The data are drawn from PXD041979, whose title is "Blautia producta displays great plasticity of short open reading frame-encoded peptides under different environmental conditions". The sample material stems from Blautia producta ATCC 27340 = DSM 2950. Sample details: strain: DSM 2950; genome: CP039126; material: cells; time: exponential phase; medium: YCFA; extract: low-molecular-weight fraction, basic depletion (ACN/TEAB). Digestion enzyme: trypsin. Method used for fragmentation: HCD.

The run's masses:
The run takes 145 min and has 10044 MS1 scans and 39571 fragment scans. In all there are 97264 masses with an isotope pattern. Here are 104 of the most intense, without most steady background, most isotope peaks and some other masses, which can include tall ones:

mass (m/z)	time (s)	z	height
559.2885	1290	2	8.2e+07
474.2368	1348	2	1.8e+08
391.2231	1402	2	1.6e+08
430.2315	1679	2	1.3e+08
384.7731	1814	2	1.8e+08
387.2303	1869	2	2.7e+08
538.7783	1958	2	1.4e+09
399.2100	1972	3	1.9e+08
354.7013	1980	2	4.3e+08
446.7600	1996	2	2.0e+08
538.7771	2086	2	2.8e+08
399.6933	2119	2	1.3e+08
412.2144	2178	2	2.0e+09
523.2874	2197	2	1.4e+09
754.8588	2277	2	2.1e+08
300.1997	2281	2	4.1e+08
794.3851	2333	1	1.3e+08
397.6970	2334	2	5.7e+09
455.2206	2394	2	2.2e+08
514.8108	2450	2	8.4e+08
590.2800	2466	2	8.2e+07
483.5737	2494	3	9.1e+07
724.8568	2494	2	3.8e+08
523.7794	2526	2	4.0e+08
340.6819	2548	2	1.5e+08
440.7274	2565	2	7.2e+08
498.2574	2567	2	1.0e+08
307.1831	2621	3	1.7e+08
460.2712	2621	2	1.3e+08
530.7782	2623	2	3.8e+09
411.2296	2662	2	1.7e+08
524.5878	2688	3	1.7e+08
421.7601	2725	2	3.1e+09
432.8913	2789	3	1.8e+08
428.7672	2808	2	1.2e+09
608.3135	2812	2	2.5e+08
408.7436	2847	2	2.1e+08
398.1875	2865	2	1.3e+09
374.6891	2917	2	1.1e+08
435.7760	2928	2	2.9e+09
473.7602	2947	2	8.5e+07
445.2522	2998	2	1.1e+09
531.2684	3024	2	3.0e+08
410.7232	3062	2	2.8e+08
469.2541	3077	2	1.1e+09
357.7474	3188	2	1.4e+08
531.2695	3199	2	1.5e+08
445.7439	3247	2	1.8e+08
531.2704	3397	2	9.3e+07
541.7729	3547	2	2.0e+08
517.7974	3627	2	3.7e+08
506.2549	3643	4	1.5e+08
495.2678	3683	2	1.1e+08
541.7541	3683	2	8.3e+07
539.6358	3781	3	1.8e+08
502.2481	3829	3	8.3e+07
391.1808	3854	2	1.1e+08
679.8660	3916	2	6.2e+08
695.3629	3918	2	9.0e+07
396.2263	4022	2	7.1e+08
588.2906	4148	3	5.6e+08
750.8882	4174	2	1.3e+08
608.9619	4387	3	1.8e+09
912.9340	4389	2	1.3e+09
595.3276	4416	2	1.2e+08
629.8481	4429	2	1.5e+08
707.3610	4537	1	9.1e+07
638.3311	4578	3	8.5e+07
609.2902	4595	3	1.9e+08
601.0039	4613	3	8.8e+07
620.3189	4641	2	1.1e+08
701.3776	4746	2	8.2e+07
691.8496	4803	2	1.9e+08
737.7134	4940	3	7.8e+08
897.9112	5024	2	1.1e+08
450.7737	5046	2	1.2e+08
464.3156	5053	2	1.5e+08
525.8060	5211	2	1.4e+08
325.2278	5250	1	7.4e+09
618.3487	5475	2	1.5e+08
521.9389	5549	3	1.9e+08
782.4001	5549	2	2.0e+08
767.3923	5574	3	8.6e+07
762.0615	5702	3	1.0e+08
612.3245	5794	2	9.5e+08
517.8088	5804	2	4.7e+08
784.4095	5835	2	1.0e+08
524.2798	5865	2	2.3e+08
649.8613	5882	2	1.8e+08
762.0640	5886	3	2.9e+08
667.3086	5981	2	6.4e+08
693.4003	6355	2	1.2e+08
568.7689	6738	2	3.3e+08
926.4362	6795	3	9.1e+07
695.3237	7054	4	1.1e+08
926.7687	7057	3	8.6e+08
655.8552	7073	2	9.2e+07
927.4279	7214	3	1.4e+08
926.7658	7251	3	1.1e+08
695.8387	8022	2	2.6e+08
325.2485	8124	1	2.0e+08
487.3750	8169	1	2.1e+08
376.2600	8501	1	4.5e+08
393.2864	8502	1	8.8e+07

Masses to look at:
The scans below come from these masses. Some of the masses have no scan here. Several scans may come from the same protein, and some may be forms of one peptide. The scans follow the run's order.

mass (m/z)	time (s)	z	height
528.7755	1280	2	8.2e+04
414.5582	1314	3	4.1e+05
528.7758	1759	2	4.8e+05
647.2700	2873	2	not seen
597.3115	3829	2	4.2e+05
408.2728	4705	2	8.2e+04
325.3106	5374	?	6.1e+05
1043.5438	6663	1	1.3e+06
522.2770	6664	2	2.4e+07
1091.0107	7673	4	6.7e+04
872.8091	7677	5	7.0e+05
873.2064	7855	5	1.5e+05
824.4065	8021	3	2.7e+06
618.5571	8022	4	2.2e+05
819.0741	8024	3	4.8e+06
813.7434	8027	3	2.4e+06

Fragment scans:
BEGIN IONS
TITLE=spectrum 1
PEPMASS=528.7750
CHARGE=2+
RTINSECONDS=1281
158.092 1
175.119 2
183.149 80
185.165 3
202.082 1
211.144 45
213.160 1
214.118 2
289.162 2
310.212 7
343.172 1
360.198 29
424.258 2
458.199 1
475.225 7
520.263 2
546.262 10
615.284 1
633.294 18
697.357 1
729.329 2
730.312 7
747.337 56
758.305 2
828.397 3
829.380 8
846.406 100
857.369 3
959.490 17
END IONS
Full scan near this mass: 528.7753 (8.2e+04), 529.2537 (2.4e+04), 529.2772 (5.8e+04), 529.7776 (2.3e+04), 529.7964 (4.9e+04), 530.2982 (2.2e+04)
Fragment matches: y1 175.119 | y3 289.162 | y4 360.198 | y5 475.225 | y6 546.262 | y7 633.294 | y8 747.337 | y9 846.406 | y10 959.490 | b2 211.144 | b3 310.212 | b4 424.258 | b7 697.357 | y1-NH3 158.092 | y4-NH3 343.172 | y5-NH3 458.199 | y7-H2O 615.284 | y8-H2O 729.329 | y8-NH3 730.312 | y9-H2O 828.397 | y9-NH3 829.380 | a2 183.149 | p-NH3 2+ 520.263 | IV-CO internal 185.165 | NS internal 202.082 | IV internal 213.160 | VN internal 214.118
Putative peptide: PIVNSADAGGR (0.99)
Protein: Dihydropteroate synthase (GXM18_01145, A0ABX6J5X4)

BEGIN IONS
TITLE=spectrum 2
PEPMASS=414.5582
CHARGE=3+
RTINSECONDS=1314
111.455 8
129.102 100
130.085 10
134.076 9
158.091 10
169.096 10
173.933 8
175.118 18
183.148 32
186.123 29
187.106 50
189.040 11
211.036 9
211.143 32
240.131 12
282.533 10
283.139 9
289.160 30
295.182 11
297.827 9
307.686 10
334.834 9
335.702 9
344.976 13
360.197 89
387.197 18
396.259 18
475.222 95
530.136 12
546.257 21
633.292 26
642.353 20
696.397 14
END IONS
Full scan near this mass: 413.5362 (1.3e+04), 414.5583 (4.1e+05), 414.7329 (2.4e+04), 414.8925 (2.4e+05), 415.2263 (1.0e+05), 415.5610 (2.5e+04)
Against scan 1, this peptide measures about 185.12 Da heavier. The peaks in common include scan 1's y1, y3, y4, y5, y6 and y7. Moved by the same mass: scan 1's b2 to 396.259 (b4 here).
Fragment matches: y1 175.118 | y3 289.160 | y4 360.197 | y5 475.222 | y6 546.257 | y7 633.292 | b2 186.123 | b4 396.259 | b7 696.397 | y1-NH3 158.091 | b2-NH3 169.096 | PI-CO internal 183.148 | PI internal 211.143
Putative peptide: GKPIVNSADAGGR (0.99)
Protein: Dihydropteroate synthase (GXM18_01145, A0ABX6J5X4)

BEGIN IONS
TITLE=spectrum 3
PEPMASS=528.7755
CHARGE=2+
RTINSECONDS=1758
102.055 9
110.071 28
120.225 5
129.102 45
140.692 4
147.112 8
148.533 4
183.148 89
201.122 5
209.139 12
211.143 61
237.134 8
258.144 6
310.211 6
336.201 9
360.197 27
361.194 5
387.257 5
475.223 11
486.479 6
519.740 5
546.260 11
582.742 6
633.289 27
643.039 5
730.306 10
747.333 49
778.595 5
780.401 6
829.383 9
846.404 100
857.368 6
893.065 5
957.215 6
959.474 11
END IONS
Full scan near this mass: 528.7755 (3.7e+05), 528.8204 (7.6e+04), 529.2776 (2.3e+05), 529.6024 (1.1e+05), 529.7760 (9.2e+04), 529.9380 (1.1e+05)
Same precursor as scan 1, but 8 min later. The peaks in common include that scan's b2, b3, y4, y5, y6, y7, y8 and y9.
Fragment matches: y4 360.197 | y5 475.223 | y6 546.260 | y7 633.289 | y8 747.333 | y9 846.404 | b2 211.143 | b3 310.211 | y8-NH3 730.306 | y9-NH3 829.383 | a2 183.148
Putative peptide: PIVNSADAGGR (0.99)
Protein: Dihydropteroate synthase (GXM18_01145, A0ABX6J5X4)

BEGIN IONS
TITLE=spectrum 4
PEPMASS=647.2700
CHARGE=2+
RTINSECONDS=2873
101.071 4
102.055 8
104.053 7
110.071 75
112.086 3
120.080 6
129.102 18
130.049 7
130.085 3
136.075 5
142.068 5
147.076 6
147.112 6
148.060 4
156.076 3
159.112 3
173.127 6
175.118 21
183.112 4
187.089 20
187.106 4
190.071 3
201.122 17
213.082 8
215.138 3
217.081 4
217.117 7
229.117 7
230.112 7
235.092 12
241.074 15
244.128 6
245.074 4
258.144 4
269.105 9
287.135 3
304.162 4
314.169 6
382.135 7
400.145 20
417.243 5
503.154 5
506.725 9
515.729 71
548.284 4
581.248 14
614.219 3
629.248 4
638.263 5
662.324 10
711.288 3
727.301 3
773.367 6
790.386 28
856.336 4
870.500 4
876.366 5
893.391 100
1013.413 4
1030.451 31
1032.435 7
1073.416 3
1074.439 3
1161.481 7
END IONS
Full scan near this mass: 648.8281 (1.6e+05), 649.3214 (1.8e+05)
Fragment matches: y1 175.118 | y2 304.162 | y3 417.243 | y4 548.284 | y5 662.324 | y6 790.386 | y7 893.391 | y8 1030.451 | y8 2+ 515.729 | y9 1161.481 | y9 2+ 581.248 | b3 400.145 | b4 503.154 | y2-NH3 287.135 | y7-NH3 876.366 | y8-H2O 2+ 506.725 | b2-H2O 245.074 | b3-H2O 382.135 | a2 235.092 | HC-CO internal 213.082 | HC internal 241.074 | MH internal 269.105 | immonium Q 101.071 | immonium E 102.055 | immonium M 104.053 | immonium H 110.071 | immonium R-NH3 112.086
Putative peptide: MMHCQNMLER as its M+1 isotope (0.90)
Protein: Dihydropteroate synthase (GXM18_01145, A0ABX6J5X4)

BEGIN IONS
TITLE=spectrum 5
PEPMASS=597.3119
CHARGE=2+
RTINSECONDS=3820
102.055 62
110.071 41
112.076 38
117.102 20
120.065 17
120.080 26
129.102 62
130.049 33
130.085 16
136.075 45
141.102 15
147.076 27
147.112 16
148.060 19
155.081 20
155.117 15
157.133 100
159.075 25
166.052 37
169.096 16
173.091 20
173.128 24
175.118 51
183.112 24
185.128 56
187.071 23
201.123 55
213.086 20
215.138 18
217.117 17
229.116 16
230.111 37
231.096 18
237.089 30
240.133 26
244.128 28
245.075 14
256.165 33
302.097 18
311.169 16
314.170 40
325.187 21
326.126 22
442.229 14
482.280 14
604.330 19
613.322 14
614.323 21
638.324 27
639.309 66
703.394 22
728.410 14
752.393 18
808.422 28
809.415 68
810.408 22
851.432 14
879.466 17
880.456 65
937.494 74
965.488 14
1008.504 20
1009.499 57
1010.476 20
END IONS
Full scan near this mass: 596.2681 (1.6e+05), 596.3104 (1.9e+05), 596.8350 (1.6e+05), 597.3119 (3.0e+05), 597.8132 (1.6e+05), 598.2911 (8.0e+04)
Fragment matches: y1 175.118 | y5 639.309 | y6 752.393 | y7 809.415 | y8 880.456 | y9 1009.499 | b2 185.128 | b3 314.170 | b5 442.229 | a2 157.133 | immonium E 102.055 | immonium Y 136.075
Putative peptide: AIEAGISVYN[Deamidated]R (0.95)
Protein: Dihydropteroate synthase (GXM18_01145, A0ABX6J5X4)

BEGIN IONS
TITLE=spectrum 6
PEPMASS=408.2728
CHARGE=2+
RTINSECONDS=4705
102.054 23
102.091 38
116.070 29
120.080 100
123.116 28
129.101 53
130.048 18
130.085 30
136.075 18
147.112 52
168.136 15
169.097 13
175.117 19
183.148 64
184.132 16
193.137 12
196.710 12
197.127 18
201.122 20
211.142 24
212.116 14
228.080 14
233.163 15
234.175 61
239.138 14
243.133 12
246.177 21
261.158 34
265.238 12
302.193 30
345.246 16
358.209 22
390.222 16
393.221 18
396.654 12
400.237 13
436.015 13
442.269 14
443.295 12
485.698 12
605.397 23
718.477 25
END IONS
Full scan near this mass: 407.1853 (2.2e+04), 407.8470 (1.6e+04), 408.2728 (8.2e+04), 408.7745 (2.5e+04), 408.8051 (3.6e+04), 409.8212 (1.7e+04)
Fragment matches: y1 147.112 | y2 246.177 | y3 345.246 | y5 605.397 | y6 718.477 | b2 211.142 | b3 358.209 | y1-H2O 129.101 | y1-NH3 130.085 | a2 183.148 | immonium F 120.080
Putative peptide: PLFLVVK (0.99)
Protein: Dihydropteroate synthase (GXM18_01145, A0ABX6J5X4)

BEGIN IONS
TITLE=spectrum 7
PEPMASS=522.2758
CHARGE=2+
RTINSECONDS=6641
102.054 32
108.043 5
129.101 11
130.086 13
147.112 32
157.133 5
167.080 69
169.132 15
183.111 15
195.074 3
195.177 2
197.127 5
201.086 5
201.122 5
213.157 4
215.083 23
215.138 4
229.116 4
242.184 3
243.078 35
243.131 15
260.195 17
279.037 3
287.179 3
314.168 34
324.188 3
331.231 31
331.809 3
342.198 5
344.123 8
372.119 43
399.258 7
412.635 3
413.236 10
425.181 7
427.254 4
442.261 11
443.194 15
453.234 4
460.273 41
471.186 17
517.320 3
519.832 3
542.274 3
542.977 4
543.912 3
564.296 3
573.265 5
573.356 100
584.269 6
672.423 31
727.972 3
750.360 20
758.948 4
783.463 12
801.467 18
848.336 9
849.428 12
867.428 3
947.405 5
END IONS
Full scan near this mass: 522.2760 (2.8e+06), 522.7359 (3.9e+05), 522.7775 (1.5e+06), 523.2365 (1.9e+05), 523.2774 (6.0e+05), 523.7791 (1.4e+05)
Fragment matches: y1 147.112 | y2 260.195 | y3 331.231 | y4 460.273 | y5 573.356 | y5 2+ 287.179 | y6 672.423 | y7 801.467 | b2 243.078 | b3 372.119 | b4 471.186 | b5 584.269 | y1-H2O 129.101 | y1-NH3 130.086 | y2-H2O 242.184 | y4-H2O 442.261 | a2 215.083 | a3 344.123 | a4 443.194 | EA internal 201.086 | EV-CO internal 201.122 | VL internal 213.157 | LE-CO internal 215.138 | EV internal 229.116 | LE internal 243.131 | LEA internal 314.168 | EVL-H2O internal 324.188 | EVL internal 342.198 | VLEA internal 413.236 | LEAI internal 427.254 | immonium E 102.054
Putative peptide: [Gln->pyro-Glu]-QMEVLEAIK (0.99)
Protein: Dihydropteroate synthase (GXM18_01145, A0ABX6J5X4)

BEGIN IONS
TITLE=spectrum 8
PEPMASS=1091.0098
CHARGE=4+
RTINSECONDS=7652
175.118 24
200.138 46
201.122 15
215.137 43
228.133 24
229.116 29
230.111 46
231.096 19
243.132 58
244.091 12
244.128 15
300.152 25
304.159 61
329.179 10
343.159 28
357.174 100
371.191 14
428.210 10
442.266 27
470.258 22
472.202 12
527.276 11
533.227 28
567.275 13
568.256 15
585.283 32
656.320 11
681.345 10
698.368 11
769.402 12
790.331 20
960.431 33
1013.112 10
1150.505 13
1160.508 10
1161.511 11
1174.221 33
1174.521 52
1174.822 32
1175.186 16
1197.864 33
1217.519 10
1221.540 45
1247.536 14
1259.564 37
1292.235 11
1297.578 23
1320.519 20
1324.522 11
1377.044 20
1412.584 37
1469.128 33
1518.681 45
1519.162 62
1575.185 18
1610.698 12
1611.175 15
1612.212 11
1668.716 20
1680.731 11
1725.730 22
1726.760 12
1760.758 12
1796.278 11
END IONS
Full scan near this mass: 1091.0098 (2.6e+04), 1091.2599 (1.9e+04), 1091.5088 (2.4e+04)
Fragment matches: y1 175.118 | y2 304.159 | y23 2+ 1320.519 | y25 2+ 1412.584 | y26 2+ 1469.128 | y31 3+ 1150.505 | y32 2+ 1760.758 | y33 2+ 1796.278 | y33 3+ 1197.864 | y34 3+ 1221.540 | y36 3+ 1297.578 | b2 243.132 | b3 357.174 | b4 470.258 | b5 585.283 | b6 698.368 | b7 769.402 | b5-H2O 567.275 | b5-NH3 568.256 | b6-NH3 681.345 | a2 215.137 | a3 329.179 | NI-CO internal 200.138 | ID-CO internal 201.122 | NI internal 228.133 | ID internal 229.116 | EN internal 244.091 | DLA internal 300.152 | NID internal 343.159 | DLAA internal 371.191 | ENID internal 472.202
Putative peptide: IENIDLAAANDAIVIALCSAEGIAADNDERMM[+15.9949]HCQNMLER as its M+1 isotope (0.35); or IENIDLAAANDAIVIALCSAEGIAADNDERM[+15.9949]MHCQNMLER as its M+1 isotope (0.25); or IENIDLAAANDAIVIALCSAEGIAADNDERMMHCQNM[+15.9949]LER as its M+1 isotope (0.25)
Protein: Dihydropteroate synthase (GXM18_01145, A0ABX6J5X4)

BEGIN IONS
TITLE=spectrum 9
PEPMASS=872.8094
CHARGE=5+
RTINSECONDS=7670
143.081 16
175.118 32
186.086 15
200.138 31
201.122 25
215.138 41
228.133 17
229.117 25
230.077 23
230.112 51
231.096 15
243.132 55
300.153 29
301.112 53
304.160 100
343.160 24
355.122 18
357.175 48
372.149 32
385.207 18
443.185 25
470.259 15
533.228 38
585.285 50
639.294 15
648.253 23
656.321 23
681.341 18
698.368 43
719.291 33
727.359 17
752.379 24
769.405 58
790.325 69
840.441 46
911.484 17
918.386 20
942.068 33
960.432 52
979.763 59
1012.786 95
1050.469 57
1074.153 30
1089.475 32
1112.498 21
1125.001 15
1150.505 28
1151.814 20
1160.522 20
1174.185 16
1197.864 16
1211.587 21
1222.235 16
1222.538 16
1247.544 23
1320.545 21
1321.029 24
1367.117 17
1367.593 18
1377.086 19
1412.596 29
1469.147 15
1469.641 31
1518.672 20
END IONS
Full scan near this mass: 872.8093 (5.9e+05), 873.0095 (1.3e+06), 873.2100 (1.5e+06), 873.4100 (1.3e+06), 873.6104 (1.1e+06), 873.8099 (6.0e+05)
Fragment matches: y1 175.118 | y2 304.160 | y23 2+ 1320.545 | y24 2+ 1377.086 | y24 3+ 918.386 | y25 2+ 1412.596 | y25 3+ 942.068 | y26 2+ 1469.147 | y26 3+ 979.763 | y27 2+ 1518.672 | y27 3+ 1012.786 | y28 3+ 1050.469 | y29 3+ 1074.153 | y30 3+ 1112.498 | y31 3+ 1150.505 | y32 3+ 1174.185 | y33 3+ 1197.864 | b2 243.132 | b3 357.175 | b4 470.259 | b5 585.285 | b6 698.368 | b7 769.405 | b8 840.441 | b9 911.484 | b12 1211.587 | b6-NH3 681.341 | b7-NH3 752.379 | a2 215.138 | AA internal 143.081 | AN internal 186.086 | NI-CO internal 200.138 | ID-CO internal 201.122 | NI internal 228.133 | ID internal 229.117 | ND internal 230.077 | DLA internal 300.153 | AND internal 301.112 | NID internal 343.160 | AAND internal 372.149 | y26 2+ isotope 1469.641
Putative peptide: IENIDLAAANDAIVIALCSAEGIAADNDERMM[+15.9949]HCQNMLER (0.35); or IENIDLAAANDAIVIALCSAEGIAADNDERM[+15.9949]MHCQNMLER (0.25); or IENIDLAAANDAIVIALCSAEGIAADNDERMMHCQNM[+15.9949]LER (0.25)
Protein: Dihydropteroate synthase (GXM18_01145, A0ABX6J5X4)

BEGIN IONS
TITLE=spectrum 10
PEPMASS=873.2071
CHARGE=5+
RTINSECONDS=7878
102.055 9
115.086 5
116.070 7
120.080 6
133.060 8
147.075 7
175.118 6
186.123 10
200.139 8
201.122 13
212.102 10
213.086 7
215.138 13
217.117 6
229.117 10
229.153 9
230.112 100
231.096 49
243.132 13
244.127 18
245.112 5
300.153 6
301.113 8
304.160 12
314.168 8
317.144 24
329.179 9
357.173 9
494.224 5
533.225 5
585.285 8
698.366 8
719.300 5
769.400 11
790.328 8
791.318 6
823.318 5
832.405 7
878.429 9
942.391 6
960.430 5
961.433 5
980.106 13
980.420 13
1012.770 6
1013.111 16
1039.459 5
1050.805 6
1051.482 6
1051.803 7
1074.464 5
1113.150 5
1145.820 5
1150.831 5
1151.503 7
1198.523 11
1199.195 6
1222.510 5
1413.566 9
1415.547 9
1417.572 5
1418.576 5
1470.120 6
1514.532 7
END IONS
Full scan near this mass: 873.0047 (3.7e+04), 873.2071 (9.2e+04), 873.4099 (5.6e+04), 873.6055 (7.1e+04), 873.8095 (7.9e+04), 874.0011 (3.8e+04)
Fragment matches: y1 175.118 | y2 304.160 | y25 3+ 942.391 | y27 3+ 1013.111 | y28 3+ 1050.805 | y31 3+ 1150.831 | b2 243.132 | b3 357.173 | b5 585.285 | b6 698.366 | b7 769.400 | a2 215.138 | a3 329.179 | DLA internal 300.153 | AND internal 301.113 | immonium E 102.055
Putative peptide: IENIDLAAANDAIVIALCSAEGIAADN[+0.9840]DERM[+15.9949]MHCQNMLER as its M+1 isotope (0.30); or IENIDLAAANDAIVIALCSAEGIAADN[+0.9840]DERMM[+15.9949]HCQ[+0.9840]NMLER (0.10); or IENIDLAAANDAIVIALCSAEGIAADN[+0.9840]DERM[+15.9949]MHCQN[+0.9840]MLER (0.10); or IENIDLAAANDAIVIALCSAEGIAADNDERM[+15.9949]MHCQ[+0.9840]NMLER as its M+1 isotope (0.10)
Protein: Dihydropteroate synthase (GXM18_01145, A0ABX6J5X4), if the peptide is right

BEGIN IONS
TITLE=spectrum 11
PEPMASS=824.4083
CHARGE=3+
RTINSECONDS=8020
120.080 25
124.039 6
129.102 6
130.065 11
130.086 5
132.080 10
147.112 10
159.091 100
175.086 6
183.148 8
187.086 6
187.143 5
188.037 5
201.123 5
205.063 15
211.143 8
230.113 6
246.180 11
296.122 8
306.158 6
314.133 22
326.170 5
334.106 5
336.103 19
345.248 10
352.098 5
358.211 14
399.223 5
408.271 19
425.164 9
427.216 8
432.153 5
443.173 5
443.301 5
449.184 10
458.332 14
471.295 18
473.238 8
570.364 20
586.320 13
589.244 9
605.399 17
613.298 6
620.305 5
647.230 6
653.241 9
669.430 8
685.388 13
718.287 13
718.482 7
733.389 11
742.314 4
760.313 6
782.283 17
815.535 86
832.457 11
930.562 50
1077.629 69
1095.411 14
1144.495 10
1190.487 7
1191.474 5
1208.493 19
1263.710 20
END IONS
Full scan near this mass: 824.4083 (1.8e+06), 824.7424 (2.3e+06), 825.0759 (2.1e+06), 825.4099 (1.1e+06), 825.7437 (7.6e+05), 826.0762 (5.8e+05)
Against scan 6, this peptide measures about 1655.67 Da heavier. Shared peaks include scan 6's y1, y2, y3, y5 and y6.
Fragment matches: y1 147.112 | y2 246.180 | y3 345.248 | y4 458.332 | y5 605.399 | y6 718.482 | y7 815.535 | y7 2+ 408.271 | y8 930.562 | y9 1077.629 | y10 1263.710 | b2 205.063 | b3 336.103 | b4 449.184 | b6 653.241 | b7 782.283 | b10 1095.411 | b11 1208.493 | y1-H2O 129.102 | y1-NH3 130.086 | b6-CH4SO 589.244 | b7-CH4SO 718.287 | b11-CH4SO 1144.495 | b11-H2O 1190.487 | PL-CO internal 183.148 | PL internal 211.143 | PTD-H2O internal 296.122 | PTD internal 314.133 | DPL internal 326.170 | GM[Oxidation]E internal 334.106 | PLF internal 358.211 | PTDL internal 427.216 | EPTD internal 443.173 | PLFL internal 471.295 | FDPL internal 473.238 | PLFLV internal 570.364 | PTDLW internal 613.298 | PLFLVV internal 669.430 | immonium F 120.080 | immonium W 159.091
Putative peptide: GM[Oxidation]MLGM[Oxidation]EPTDLWFDPLFLVVK (0.90)
Protein: Dihydropteroate synthase (GXM18_01145, A0ABX6J5X4)

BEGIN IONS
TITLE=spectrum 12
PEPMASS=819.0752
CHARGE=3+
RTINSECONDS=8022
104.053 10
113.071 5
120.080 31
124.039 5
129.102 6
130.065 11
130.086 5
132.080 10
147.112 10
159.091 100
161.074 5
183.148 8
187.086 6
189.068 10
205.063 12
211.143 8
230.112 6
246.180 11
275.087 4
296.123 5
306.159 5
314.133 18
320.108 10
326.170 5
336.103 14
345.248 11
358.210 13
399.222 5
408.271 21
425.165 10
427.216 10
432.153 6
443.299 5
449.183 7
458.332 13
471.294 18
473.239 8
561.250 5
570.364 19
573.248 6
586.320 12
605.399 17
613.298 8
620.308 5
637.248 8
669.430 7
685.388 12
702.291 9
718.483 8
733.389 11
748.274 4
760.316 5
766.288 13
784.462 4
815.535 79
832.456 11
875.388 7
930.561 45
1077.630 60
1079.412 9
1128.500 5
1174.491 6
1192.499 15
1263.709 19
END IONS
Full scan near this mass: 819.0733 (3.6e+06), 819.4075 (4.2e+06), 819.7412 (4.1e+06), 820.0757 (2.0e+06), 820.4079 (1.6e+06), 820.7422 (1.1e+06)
Relative to scan 11, the neutral mass is about 16.00 Da lighter. Shared peaks include scan 11's y4, y5, y6, y7, y7 2+, y8, y9 and y10. Moved by the same mass: that scan's b6 to 637.248, b7 to 766.288, b10 to 1079.412, b11 to 1192.499.
Fragment matches: y1 147.112 | y2 246.180 | y3 345.248 | y4 458.332 | y5 605.399 | y6 718.483 | y7 815.535 | y7 2+ 408.271 | y8 930.561 | y9 1077.630 | y10 1263.709 | b2 205.063 | b3 336.103 | b4 449.183 | b6 637.248 | b7 766.288 | b10 1079.412 | b11 1192.499 | y1-H2O 129.102 | y1-NH3 130.086 | b6-CH4SO 573.248 | b7-CH4SO 702.291 | b7-H2O 748.274 | b11-CH4SO 1128.500 | b11-H2O 1174.491 | GM-CO internal 161.074 | PL-CO internal 183.148 | GM internal 189.068 | PL internal 211.143 | PTD-H2O internal 296.123 | PTD internal 314.133 | DPL internal 326.170 | PLF internal 358.210 | PTDL internal 427.216 | PLFL internal 471.294 | FDPL internal 473.239 | PLFLV internal 570.364 | PTDLW internal 613.298 | PLFLVV internal 669.430 | immonium M 104.053 | immonium F 120.080 | immonium W 159.091
Putative peptide: GM[Oxidation]MLGMEPTDLWFDPLFLVVK (0.70); or GMM[Oxidation]LGMEPTDLWFDPLFLVVK (0.25)
Protein: Dihydropteroate synthase (GXM18_01145, A0ABX6J5X4)

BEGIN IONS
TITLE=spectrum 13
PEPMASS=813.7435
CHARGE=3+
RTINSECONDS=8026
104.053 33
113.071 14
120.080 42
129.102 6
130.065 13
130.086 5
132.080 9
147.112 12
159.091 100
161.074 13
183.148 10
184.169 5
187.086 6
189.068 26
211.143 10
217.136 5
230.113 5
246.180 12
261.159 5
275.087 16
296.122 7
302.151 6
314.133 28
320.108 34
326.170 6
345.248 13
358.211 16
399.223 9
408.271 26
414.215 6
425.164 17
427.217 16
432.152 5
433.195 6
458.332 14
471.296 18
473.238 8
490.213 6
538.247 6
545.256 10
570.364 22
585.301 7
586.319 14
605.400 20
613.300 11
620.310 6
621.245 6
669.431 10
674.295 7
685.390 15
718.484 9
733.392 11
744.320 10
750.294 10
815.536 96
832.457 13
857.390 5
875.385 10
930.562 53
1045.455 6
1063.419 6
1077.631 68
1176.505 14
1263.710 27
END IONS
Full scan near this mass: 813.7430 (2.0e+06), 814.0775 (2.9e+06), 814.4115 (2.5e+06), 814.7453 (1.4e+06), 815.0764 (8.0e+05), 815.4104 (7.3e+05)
Against scan 11, this peptide measures about 31.99 Da lighter. Shared peaks include scan 11's y4, y5, y6, y7, y7 2+, y8, y9 and y10. Moved by the same mass: scan 11's b7 to 750.294, b10 to 1063.419, b11 to 1176.505.
Fragment matches: y1 147.112 | y2 246.180 | y3 345.248 | y4 458.332 | y5 605.400 | y6 718.484 | y7 815.536 | y7 2+ 408.271 | y8 930.562 | y9 1077.631 | y10 1263.710 | b2 189.068 | b3 320.108 | b4 433.195 | b5 490.213 | b7 750.294 | b10 1063.419 | b11 1176.505 | y1-H2O 129.102 | y1-NH3 130.086 | a2 161.074 | PL-CO internal 183.148 | PL internal 211.143 | LF internal 261.159 | PTD-H2O internal 296.122 | MLG internal 302.151 | PTD internal 314.133 | DPL internal 326.170 | PLF internal 358.211 | PTDL internal 427.217 | PLFL internal 471.296 | FDPL internal 473.238 | PLFLV internal 570.364 | PTDLW internal 613.300 | PLFLVV internal 669.431 | immonium M 104.053 | immonium F 120.080 | immonium W 159.091
Putative peptide: GMMLGMEPTDLWFDPLFLVVK (0.99)
Protein: Dihydropteroate synthase (GXM18_01145, A0ABX6J5X4)

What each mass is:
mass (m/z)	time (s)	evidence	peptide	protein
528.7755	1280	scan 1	PIVNSADAGGR	Dihydropteroate synthase (A0ABX6J5X4)
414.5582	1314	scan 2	GKPIVNSADAGGR	Dihydropteroate synthase (A0ABX6J5X4)
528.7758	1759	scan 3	PIVNSADAGGR	Dihydropteroate synthase (A0ABX6J5X4)
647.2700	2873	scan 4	MMHCQNMLER as its M+1 isotope	Dihydropteroate synthase (A0ABX6J5X4)
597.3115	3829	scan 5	AIEAGISVYN[Deamidated]R	Dihydropteroate synthase (A0ABX6J5X4)
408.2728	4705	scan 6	PLFLVVK	Dihydropteroate synthase (A0ABX6J5X4)
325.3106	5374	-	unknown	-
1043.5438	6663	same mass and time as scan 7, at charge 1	[Gln->pyro-Glu]-QMEVLEAIK	Dihydropteroate synthase (A0ABX6J5X4)
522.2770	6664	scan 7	[Gln->pyro-Glu]-QMEVLEAIK	Dihydropteroate synthase (A0ABX6J5X4)
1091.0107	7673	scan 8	IENIDLAAANDAIVIALCSAEGIAADNDERMM[+15.9949]HCQNMLER as its M+1 isotope (site uncertain)	Dihydropteroate synthase (A0ABX6J5X4)
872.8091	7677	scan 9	IENIDLAAANDAIVIALCSAEGIAADNDERMM[+15.9949]HCQNMLER (site uncertain)	Dihydropteroate synthase (A0ABX6J5X4)
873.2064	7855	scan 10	IENIDLAAANDAIVIALCSAEGIAADN[+0.9840]DERM[+15.9949]MHCQNMLER as its M+1 isotope (only a guess)	Dihydropteroate synthase (A0ABX6J5X4), if the peptide is right
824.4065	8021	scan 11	GM[Oxidation]MLGM[Oxidation]EPTDLWFDPLFLVVK	Dihydropteroate synthase (A0ABX6J5X4)
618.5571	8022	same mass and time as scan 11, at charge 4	GM[Oxidation]MLGM[Oxidation]EPTDLWFDPLFLVVK	Dihydropteroate synthase (A0ABX6J5X4)
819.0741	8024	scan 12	GM[Oxidation]MLGMEPTDLWFDPLFLVVK (site uncertain)	Dihydropteroate synthase (A0ABX6J5X4)
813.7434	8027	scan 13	GMMLGMEPTDLWFDPLFLVVK	Dihydropteroate synthase (A0ABX6J5X4)

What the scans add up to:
- Scans 1, 2, 3, 4, 5, 6, 7, 8, 9, 11, 12 and 13: 8 peptides of Dihydropteroate synthase (GXM18_01145, A0ABX6J5X4). These scans cover residues 85-95, 98-171 and 177-185 of its 261 residues. Scan 10 may belong here too.